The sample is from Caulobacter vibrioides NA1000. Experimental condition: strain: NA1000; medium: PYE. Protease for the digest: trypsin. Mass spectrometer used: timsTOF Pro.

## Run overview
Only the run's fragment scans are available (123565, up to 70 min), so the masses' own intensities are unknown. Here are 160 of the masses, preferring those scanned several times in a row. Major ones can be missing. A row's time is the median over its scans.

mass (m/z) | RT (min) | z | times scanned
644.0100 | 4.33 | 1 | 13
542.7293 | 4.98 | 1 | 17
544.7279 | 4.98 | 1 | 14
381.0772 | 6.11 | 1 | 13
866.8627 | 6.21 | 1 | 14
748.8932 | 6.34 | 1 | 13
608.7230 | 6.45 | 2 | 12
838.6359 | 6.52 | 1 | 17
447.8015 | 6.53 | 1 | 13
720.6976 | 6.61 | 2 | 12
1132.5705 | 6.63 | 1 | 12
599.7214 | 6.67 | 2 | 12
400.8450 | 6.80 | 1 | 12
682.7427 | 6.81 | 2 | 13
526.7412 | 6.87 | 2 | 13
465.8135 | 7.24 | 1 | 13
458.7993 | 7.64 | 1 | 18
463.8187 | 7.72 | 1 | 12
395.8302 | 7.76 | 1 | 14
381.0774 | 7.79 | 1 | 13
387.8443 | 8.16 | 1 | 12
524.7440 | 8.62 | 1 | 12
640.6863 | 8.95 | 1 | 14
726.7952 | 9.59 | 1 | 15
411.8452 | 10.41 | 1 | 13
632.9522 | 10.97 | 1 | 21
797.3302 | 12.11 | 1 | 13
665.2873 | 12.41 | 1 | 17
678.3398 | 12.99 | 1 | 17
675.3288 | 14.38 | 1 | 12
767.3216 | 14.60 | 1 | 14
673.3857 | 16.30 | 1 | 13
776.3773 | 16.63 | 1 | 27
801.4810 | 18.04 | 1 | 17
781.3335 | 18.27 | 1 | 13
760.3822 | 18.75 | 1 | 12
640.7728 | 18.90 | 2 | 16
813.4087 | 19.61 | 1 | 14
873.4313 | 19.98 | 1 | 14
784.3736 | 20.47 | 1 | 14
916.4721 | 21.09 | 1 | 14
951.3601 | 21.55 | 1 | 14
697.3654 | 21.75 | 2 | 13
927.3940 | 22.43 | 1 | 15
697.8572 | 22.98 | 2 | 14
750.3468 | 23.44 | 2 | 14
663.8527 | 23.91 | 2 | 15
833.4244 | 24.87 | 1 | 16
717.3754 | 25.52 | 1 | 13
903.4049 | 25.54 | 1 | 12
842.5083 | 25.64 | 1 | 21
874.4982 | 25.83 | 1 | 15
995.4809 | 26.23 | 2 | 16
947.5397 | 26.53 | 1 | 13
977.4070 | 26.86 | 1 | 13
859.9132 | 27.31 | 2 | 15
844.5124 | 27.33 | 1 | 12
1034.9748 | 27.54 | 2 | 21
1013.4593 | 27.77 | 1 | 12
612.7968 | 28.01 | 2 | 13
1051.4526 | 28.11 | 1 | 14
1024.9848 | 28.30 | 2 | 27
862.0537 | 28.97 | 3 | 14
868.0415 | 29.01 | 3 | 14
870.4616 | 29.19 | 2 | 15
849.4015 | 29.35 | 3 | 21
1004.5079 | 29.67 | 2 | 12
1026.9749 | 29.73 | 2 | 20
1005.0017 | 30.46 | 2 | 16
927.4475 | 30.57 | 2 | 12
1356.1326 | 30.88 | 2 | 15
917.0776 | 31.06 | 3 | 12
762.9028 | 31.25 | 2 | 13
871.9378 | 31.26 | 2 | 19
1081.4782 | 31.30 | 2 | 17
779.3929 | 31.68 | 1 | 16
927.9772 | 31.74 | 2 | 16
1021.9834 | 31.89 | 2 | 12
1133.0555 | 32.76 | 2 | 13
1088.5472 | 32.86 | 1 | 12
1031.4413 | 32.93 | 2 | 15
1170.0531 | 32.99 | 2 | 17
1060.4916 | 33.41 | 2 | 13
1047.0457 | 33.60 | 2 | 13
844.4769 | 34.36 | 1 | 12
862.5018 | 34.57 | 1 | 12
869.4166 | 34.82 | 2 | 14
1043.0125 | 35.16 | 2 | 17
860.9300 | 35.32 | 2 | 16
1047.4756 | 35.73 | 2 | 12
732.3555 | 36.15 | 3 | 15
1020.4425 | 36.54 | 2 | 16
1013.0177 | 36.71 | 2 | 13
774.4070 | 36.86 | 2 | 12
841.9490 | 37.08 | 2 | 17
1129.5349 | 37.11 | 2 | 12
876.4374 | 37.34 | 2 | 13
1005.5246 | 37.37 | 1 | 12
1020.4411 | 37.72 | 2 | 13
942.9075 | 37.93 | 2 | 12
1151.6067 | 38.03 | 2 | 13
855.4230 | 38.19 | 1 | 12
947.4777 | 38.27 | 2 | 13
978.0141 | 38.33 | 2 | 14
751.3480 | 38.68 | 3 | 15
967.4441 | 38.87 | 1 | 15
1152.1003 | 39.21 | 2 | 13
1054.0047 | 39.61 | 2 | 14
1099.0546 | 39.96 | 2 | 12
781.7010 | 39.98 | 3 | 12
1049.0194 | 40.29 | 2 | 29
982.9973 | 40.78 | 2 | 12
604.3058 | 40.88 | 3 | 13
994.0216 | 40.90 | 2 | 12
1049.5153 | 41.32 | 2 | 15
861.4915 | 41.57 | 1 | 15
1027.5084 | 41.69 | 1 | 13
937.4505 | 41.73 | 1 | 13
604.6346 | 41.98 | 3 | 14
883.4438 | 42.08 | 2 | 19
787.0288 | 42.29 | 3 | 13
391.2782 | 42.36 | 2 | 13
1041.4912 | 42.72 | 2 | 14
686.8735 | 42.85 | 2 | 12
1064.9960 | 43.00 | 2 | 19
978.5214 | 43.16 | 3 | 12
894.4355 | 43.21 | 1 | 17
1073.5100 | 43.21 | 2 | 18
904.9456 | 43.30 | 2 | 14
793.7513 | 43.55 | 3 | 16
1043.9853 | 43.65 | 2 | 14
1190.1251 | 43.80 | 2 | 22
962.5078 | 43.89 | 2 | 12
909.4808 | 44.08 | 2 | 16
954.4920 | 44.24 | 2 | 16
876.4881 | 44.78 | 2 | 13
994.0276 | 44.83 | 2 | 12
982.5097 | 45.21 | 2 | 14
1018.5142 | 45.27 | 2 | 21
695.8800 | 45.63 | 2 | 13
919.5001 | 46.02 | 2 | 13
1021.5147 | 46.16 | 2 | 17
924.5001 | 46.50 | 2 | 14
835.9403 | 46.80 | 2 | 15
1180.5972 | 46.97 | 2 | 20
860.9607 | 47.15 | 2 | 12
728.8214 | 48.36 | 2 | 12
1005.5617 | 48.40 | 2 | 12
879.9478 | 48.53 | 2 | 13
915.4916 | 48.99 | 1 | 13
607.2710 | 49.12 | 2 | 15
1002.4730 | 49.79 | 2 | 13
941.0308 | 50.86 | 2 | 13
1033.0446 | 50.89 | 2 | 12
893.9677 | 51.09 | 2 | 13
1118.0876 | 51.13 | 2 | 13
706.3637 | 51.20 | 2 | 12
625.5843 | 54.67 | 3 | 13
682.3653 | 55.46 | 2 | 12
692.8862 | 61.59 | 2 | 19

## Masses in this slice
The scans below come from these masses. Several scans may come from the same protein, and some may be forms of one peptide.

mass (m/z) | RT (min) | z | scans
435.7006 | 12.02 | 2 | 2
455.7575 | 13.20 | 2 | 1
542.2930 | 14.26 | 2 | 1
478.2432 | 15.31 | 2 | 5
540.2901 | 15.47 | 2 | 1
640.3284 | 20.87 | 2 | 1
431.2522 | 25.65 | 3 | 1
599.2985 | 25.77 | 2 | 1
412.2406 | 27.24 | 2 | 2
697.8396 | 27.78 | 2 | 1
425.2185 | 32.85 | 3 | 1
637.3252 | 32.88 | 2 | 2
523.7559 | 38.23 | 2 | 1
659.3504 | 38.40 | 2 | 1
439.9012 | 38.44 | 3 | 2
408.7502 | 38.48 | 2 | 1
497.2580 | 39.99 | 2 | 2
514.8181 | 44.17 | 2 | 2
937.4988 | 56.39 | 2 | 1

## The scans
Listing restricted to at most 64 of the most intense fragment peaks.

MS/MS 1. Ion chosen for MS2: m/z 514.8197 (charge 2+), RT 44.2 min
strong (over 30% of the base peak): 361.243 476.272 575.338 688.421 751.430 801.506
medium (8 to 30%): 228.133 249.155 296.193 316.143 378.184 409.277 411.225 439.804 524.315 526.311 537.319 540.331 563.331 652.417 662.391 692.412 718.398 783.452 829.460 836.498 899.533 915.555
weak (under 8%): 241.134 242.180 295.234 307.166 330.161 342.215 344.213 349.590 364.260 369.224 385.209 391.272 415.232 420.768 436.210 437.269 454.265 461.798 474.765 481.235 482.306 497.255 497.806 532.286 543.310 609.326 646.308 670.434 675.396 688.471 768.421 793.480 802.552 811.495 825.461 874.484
Assigned peaks: b2+ (228.133), y3-NH3+ (344.213), y3+ (361.243), b4-NH3+ (437.269), y4+ (476.272), y5+ (575.338), y6+ (688.421), b7-H2O+ (751.430), y7+ (801.506), y8+ (915.555)
Peptide: LNLLVDTLK
Confidence in the match: 99%

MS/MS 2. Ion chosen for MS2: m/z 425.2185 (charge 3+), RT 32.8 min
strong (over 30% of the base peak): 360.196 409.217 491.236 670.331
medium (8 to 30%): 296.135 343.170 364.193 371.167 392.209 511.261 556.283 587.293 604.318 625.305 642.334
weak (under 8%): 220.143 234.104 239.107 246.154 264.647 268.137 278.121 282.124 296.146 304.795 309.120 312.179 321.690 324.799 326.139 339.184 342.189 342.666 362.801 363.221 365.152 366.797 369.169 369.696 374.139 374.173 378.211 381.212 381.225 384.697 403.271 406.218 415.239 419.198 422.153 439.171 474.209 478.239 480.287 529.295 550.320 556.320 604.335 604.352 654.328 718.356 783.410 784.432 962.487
Assigned peaks: y2+ (246.154), a3+ (268.137), b3-H2O+ (278.121), b3+ (296.135), y3-H2O+ (342.189), y3-NH3+ (343.170), y3+ (360.196), a4+ (381.225), b7++ (392.209), b4+ (409.217), y4-NH3+ (474.209), y4+ (491.236), b5+ (556.283), y5-NH3+ (587.293), y5+ (604.318), a6+ (642.334), b6+ (670.331), y6+ (718.356), b7+ (783.410)
Peptide: ASHLFNLMNAR
Confidence in the match: 99%

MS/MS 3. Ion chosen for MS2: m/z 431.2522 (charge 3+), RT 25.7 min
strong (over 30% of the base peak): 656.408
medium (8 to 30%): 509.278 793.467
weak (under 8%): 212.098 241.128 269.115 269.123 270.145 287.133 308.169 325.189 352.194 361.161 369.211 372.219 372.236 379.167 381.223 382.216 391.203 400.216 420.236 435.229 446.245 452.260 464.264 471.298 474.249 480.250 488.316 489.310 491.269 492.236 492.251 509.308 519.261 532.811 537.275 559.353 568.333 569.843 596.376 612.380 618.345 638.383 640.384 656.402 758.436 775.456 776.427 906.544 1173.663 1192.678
Assigned peaks: PAT internal (270.145), GAGT internal (287.133), TLH internal (352.194), PATV internal (369.211), y4+ (488.316), y10++ (532.811), y5+ (559.353), y11++ (568.333), y6+ (656.408), y7-H2O+ (775.456), y7+ (793.467), y8+ (906.544), y12+ (1192.678)
Peptide: VGAGTLHPATVLR
Confidence in the match: 99%

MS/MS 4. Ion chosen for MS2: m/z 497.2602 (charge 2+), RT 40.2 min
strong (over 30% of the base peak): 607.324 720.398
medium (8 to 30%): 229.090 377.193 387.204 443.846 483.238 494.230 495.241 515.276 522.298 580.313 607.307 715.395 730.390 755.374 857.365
Assigned peaks: b3+ (387.204), y4+ (494.230), y5+ (607.324), y6+ (720.398)
Peptide: C(cam)ILLFDGR
Confidence in the match: 90%

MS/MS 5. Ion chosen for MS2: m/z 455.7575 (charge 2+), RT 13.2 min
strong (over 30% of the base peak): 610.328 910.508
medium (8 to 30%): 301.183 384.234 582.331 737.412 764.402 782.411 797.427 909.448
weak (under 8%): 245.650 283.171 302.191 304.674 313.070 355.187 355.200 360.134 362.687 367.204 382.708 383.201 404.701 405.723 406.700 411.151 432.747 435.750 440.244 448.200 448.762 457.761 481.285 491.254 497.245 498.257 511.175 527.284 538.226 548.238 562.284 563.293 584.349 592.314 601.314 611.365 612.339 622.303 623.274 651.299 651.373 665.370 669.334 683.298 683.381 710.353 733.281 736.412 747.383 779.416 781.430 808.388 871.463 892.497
Assigned peaks: y3+ (301.183), b3-NH3+ (367.204), b7++ (382.708), RPE internal (383.201), b3+ (384.234), b4+ (481.285), NRPE internal (497.245), y5+ (527.284), a5+ (582.331), b5-H2O+ (592.314), b5+ (610.328), y6-H2O+ (665.370), y6+ (683.381), a7+ (736.412), b7-NH3+ (747.383), b7+ (764.402), y7-H2O+ (779.416), y7+ (797.427), precursor+ (910.508)
Peptide: LNRPEPGK
Confidence in the match: 99%

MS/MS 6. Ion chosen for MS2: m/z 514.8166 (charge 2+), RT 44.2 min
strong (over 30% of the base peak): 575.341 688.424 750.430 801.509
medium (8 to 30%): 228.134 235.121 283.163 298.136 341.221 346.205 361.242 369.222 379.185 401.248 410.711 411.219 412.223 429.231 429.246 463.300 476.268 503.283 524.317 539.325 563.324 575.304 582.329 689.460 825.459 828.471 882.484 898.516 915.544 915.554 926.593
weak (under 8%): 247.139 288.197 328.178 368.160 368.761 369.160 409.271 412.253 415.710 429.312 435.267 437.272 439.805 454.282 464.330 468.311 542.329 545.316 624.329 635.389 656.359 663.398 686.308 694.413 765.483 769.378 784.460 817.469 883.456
The same precursor as scan 1 and at about the same time. The peaks in common include that scan's b2+, y3+, y4+, y5+, y6+, y7+ and y8+.
Assigned peaks: b2+ (228.134), b3+ (341.221), y3+ (361.242), b4-NH3+ (437.272), y4+ (476.268), y5+ (575.341), y6+ (688.424), y7+ (801.509), y8-NH3+ (898.516), y8+ (915.554)
Peptide: LNLLVDTLK
Confidence in the match: 99%

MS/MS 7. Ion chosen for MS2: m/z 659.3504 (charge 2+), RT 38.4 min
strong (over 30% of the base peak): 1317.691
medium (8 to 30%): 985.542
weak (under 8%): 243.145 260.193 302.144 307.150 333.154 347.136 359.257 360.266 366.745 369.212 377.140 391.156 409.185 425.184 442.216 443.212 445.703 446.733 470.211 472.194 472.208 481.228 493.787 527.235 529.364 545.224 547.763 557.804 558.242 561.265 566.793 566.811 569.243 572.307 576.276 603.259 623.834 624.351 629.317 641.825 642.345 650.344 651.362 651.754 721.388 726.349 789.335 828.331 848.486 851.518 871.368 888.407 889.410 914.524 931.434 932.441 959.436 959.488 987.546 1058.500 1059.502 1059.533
Assigned peaks: y2+ (260.193), b3+ (333.154), a4+ (442.216), b4+ (470.211), b5+ (527.235), y5+ (529.364), y10-H2O++ (557.804), y10++ (566.811), y11++ (623.834), precursor-H2O++ (650.344), b7+ (789.335), y8+ (848.486), b8-NH3+ (871.368), b8+ (888.407), b8+ iso1 (889.410), a9+ (931.434), b9+ (959.436), y9+ (985.542), b10+ (1058.500), b10+ iso1 (1059.502), precursor+ (1317.691)
Peptide: ANFHGFDVAVLK
Confidence in the match: 99%

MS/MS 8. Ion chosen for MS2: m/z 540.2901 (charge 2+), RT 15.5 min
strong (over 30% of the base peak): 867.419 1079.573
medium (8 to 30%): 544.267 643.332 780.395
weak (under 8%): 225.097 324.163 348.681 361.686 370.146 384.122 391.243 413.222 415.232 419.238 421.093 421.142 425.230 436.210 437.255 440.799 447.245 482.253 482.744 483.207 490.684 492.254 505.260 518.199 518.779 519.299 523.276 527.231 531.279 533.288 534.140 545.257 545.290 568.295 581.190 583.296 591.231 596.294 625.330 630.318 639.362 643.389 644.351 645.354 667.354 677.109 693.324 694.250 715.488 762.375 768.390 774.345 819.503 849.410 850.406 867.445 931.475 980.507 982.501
Assigned peaks: SH internal (225.097), SHV internal (324.163), y3+ (413.222), b4-H2O+ (419.238), b4+ (437.255), y8-NH3++ (482.253), y4-NH3+ (527.231), precursor-H2O++ (531.279), y4+ (544.267), y5-H2O+ (625.330), a6+ (639.362), y5+ (643.332), b6+ (667.354), y6-H2O+ (762.375), y6+ (780.395), y7-H2O+ (849.410), y7-NH3+ (850.406), y7+ (867.419), y8+ (980.507), precursor+ (1079.573)
Peptide: VLSHVMTHR
Confidence in the match: 99%

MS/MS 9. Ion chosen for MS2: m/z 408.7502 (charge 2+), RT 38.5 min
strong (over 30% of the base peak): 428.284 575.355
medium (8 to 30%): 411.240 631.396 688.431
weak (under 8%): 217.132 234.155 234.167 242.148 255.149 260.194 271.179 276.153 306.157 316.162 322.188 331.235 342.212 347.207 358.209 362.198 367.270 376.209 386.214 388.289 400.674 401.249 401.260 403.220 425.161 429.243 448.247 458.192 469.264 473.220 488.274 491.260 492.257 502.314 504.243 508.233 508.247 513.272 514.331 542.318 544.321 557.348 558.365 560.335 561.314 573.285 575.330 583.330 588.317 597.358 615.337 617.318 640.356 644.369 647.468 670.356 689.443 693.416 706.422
Assigned peaks: b3+ (242.148), y2+ (260.194), FPA internal (316.162), y3+ (331.235), LFP internal (358.209), y4+ (428.284), y5+ (575.355), y6+ (688.431)
Peptide: GALFPALK
Confidence in the match: 98%

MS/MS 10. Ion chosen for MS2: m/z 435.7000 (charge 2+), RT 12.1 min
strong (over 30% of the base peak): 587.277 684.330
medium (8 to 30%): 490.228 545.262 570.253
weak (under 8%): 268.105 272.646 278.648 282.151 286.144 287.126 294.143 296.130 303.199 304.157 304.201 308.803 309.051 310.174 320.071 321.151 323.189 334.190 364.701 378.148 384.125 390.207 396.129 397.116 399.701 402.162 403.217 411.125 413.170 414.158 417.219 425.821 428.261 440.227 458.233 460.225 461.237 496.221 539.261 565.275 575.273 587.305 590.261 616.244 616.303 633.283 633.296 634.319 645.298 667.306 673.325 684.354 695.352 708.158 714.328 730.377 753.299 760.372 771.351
Assigned peaks: y5++ (294.143), y2+ (304.157), y3-NH3+ (402.162), PADR internal (440.227), y4+ (490.228), y5-NH3+ (570.253), y5+ (587.277), y6-NH3+ (667.306), y6+ (684.330)
Peptide: GEPPADRE
Confidence in the match: 95%

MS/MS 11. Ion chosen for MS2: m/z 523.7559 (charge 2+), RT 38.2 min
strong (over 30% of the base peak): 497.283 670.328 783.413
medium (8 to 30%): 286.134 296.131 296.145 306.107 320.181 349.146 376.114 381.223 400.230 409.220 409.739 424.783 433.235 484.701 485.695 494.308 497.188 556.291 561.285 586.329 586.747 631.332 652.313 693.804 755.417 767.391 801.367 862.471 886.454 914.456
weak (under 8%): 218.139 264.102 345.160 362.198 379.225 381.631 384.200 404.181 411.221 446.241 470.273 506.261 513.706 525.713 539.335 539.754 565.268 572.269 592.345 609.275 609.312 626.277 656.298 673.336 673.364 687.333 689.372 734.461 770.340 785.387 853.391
Against scan 2, this peptide measures about 227.14 Da lighter. The peaks in common include scan 2's b3+, b4+, b5+, b6+ and b7+. Moved by the same mass: that scan's y4+ to 264.102 (y2+ here).
Assigned peaks: y2+ (264.102), b3+ (296.131), a4+ (381.223), b4+ (409.220), b5+ (556.291), b6-H2O+ (652.313), b6+ (670.328), a7+ (755.417), b7+ (783.413), b8+ (914.456)
Peptide: ASHLFNLMN
Confidence in the match: 99%

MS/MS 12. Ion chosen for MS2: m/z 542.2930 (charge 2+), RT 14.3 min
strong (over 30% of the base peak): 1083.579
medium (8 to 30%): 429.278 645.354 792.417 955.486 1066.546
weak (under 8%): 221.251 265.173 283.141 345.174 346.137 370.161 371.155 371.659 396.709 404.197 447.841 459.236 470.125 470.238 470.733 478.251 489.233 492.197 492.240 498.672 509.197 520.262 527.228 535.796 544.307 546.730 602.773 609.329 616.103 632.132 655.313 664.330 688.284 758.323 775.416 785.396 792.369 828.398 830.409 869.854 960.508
Assigned peaks: SEK internal (345.174), y7++ (396.709), y4+ (429.278), y8++ (478.251), FSEK internal (492.240), y6+ (645.354), b5+ (655.313), y7+ (792.417), y8+ (955.486), precursor+ (1083.579)
Peptide: KYFSEKPGK
Confidence in the match: 95%

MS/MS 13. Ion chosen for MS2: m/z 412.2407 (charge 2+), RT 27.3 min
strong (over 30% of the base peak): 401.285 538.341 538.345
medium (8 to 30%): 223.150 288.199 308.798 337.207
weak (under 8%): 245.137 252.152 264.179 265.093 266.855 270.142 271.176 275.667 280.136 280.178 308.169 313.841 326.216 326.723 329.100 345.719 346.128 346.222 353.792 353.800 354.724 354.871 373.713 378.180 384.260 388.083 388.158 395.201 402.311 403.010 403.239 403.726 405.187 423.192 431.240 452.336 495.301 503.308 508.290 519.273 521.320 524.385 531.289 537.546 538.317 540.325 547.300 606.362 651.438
Assigned peaks: y2-NH3+ (271.176), y2+ (288.199), GLH internal (308.169), y5++ (326.216), y6-NH3++ (346.222), y6++ (354.724), y3-NH3+ (384.260), a4+ (395.201), y3+ (401.285), precursor-H2O++ (403.239), precursor-NH3++ (403.726), b4-H2O+ (405.187), b4+ (423.192), y4-NH3+ (521.320), y4+ (538.345), y5+ (651.438)
Peptide: DGLHLLR
Confidence in the match: 99%

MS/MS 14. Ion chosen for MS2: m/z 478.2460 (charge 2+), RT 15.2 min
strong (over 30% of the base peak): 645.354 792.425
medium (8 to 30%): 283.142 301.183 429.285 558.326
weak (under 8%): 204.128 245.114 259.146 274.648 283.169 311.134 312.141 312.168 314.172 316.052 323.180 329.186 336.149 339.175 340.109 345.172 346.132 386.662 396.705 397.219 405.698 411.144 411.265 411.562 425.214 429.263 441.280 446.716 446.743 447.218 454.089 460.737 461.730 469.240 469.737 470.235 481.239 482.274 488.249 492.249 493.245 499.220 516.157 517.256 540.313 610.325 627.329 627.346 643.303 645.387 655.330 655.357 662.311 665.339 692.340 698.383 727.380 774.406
Against scan 12, the neutral mass is about 128.09 Da lighter. The peaks in common include that scan's y4+, y6+ and y7+.
Assigned peaks: a2+ (283.142), y3+ (301.183), b2+ (311.134), y6-H2O++ (314.172), y6++ (323.180), y4+ (429.285), precursor-H2O++ (469.240), precursor-NH3++ (469.737), y5-H2O+ (540.313), y5+ (558.326), y6-H2O+ (627.346), y6+ (645.354), y7-H2O+ (774.406), y7+ (792.425)
Peptide: YFSEKPGK
Confidence in the match: 99%

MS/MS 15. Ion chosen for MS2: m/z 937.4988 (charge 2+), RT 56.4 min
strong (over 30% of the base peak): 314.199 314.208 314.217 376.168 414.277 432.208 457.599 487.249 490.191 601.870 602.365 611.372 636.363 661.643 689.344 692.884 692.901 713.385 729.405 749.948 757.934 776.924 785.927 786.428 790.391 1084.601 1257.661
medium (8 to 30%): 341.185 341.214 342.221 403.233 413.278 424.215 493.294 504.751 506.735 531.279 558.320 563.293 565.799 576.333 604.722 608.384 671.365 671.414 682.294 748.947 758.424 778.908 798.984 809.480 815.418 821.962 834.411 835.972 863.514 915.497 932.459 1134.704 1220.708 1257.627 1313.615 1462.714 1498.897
Assigned peaks: b3+ (314.208), b4+ (413.278), y5+ (432.208), y6+ (531.279), y8+ (689.344), y9+ (790.391), b11+ (1084.601)
Peptide: TVIVPADFAGLTGTVAGVGE
Confidence in the match: 90%

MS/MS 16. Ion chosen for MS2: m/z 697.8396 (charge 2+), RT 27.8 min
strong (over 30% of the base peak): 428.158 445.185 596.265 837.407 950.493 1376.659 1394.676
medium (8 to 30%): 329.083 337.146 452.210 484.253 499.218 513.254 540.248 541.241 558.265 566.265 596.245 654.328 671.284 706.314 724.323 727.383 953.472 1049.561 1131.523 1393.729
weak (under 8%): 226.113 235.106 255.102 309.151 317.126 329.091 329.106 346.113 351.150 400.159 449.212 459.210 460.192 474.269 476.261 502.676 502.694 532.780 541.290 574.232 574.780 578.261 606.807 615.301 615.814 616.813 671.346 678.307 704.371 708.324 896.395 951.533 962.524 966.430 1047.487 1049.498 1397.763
Assigned peaks: GC(cam)V internal (317.126), b3-NH3+ (329.091), b3+ (346.113), b4-NH3+ (428.158), b4+ (445.185), PHDV internal (449.212), LQPH internal (476.261), y4+ (499.218), b5-NH3+ (541.241), b5+ (558.265), b10-NH3++ (566.265), b10++ (574.780), y5-H2O+ (578.261), y5+ (596.265), b11-H2O++ (615.301), b6-NH3+ (654.328), b6+ (671.346), y6-H2O+ (706.314), y6+ (724.323), y7+ (837.407), y8+ (950.493), y9+ (1049.561), b10-NH3+ (1131.523), precursor+ (1394.676)
Peptide: QGC(cam)VILQPHDVE
Confidence in the match: 99%

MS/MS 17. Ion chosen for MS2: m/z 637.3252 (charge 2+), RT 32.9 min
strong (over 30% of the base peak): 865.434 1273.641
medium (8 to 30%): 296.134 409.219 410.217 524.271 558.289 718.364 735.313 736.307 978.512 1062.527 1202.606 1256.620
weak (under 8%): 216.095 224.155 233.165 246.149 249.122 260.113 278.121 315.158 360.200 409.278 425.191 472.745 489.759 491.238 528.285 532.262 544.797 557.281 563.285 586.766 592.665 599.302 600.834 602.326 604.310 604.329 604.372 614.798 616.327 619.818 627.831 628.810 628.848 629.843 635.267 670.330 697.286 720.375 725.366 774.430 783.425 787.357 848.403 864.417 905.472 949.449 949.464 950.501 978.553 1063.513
Same neutral mass as scan 2, in a different charge state and at about the same time. The peaks in common include that scan's b3+, b4+, b6+, b7+, y3+, y4+, y5+ and y6+.
Assigned peaks: b3-H2O+ (278.121), b3+ (296.134), y3+ (360.200), b4+ (409.219), y8++ (489.759), y4+ (491.238), y9++ (558.289), y5+ (604.329), precursor-NH3++ (628.810), b6+ (670.330), y6+ (718.364), b7+ (783.425), y7-NH3+ (848.403), y7+ (865.434), y8+ (978.512), y10+ (1202.606), precursor+ (1273.641)
Peptide: ASHLFNLMNAR
Confidence in the match: 99%

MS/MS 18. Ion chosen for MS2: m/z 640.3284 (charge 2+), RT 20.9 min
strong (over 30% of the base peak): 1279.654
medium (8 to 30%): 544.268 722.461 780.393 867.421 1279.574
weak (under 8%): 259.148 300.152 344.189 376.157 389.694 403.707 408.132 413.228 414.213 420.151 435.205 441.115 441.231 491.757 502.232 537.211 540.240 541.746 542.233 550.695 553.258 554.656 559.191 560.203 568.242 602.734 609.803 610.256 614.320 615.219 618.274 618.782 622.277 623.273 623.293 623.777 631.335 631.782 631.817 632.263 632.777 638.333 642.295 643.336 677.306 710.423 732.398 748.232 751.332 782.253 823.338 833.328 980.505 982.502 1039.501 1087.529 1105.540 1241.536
Against scan 8, this peptide measures about 200.08 Da heavier. Recurring here: that scan's y3+, y4+, y5+, y6+, y7+ and y8+.
Assigned peaks: b3+ (300.152), y3+ (413.228), y4+ (544.268), precursor-H2O++ (631.335), precursor-NH3++ (631.817), y5+ (643.336), y6+ (780.393), y7+ (867.421), y8+ (980.505), b10-H2O+ (1087.529), b10+ (1105.540), precursor+ (1279.654)
Peptide: AEVLSHVMTHR
Confidence in the match: 99%

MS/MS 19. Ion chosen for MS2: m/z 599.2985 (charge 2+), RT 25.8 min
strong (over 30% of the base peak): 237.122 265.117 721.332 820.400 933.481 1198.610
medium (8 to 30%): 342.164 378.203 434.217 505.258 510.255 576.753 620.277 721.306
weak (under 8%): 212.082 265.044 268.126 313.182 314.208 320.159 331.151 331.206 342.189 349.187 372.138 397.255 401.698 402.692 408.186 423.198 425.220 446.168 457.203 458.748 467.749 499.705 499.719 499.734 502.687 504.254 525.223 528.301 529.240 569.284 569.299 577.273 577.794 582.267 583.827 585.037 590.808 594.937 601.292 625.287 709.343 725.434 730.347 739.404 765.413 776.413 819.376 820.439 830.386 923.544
Assigned peaks: a2+ (237.122), b2+ (265.117), IVT internal (314.208), b3+ (378.203), y7-H2O++ (401.698), y3+ (434.217), DAC(cam)V internal (446.168), y4+ (505.258), y5+ (620.277), y6+ (721.332), y7+ (820.400), y8+ (933.481)
Peptide: TYIVTDAC(cam)VR
Confidence in the match: 99%

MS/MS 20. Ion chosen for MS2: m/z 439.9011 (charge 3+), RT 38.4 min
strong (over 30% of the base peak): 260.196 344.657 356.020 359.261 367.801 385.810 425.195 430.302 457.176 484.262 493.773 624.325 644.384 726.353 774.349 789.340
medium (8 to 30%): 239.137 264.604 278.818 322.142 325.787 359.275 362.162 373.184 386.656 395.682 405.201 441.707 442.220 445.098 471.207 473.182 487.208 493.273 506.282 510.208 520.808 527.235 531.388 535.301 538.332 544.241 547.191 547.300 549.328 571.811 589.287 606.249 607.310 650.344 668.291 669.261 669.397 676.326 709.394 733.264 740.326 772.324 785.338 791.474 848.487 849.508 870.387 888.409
The same neutral mass as scan 7, in a different charge state and at about the same time. The peaks in common include scan 7's b5+, b7+, b8+, y2+ and y8+.
Assigned peaks: y2+ (260.196), y3+ (359.261), b7-NH3++ (386.656), y4+ (430.302), y9-H2O++ (484.262), y9++ (493.273), b5-NH3+ (510.208), b5+ (527.235), b7+ (789.340), y7+ (791.474), y8+ (848.487), b8-H2O+ (870.387), b8+ (888.409)
Peptide: ANFHGFDVAVLK
Confidence in the match: 99%

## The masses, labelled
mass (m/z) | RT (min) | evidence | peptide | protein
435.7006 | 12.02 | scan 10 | GEPPADRE | fdxA
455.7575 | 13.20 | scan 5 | LNRPEPGK | Glucose / sorbosone dehydrogenase (A0A0H3C7S1)
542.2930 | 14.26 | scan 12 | KYFSEKPGK | fdxA
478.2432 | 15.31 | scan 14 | YFSEKPGK | fdxA
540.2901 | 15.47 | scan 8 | VLSHVMTHR | TetR family transcriptional regulator (A0A0H3C5I9)
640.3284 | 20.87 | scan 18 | AEVLSHVMTHR | TetR family transcriptional regulator (A0A0H3C5I9)
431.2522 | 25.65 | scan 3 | VGAGTLHPATVLR | glyQ
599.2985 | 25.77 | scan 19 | TYIVTDAC(cam)VR | fdxA
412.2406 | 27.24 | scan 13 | DGLHLLR | DUF2490 domain-containing protein (A0A0H3C723)
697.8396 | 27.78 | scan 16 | QGC(cam)VILQPHDVE | glyQ
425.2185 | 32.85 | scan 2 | ASHLFNLMNAR | glyQ
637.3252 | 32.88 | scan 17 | ASHLFNLMNAR | glyQ
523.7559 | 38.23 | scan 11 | ASHLFNLMN | glyQ
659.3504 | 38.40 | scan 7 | ANFHGFDVAVLK | glyQ
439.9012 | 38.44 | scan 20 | ANFHGFDVAVLK | glyQ
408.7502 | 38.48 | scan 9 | GALFPALK | Glucose / sorbosone dehydrogenase (A0A0H3C7S1)
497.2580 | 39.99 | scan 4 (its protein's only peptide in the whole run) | C(cam)ILLFDGR | DNA polymerase III, chi subunit (A0A0H3C8Z4) (rests on one peptide)
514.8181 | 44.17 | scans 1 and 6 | LNLLVDTLK | TetR family transcriptional regulator (A0A0H3C5I9)
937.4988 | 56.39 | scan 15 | TVIVPADFAGLTGTVAGVGE | Protein QmcA (A0A0H3CDE5)

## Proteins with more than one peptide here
- Scans 1, 6, 8 and 18: 3 peptides of TetR family transcriptional regulator (CCNA_00770, A0A0H3C5I9). These scans cover residues 55-65 and 154-162 of its 202 residues.
- Scans 2, 3, 7, 11, 16, 17 and 20: 5 peptides of Glycine--tRNA ligase alpha subunit (glyQ, B8H516). These scans cover residues 23-47, 211-222 and 256-266 of its 299 residues.
- Scans 5 and 9: 2 peptides of Glucose / sorbosone dehydrogenase (CCNA_01575, A0A0H3C7S1). These scans cover residues 279-286 and 335-342 of its 408 residues.
- Scans 10, 12, 14 and 19: 4 peptides of Ferredoxin-1 (fdxA, Q45972). These scans cover residues 2-11, 85-92 and 103-111 of its 113 residues.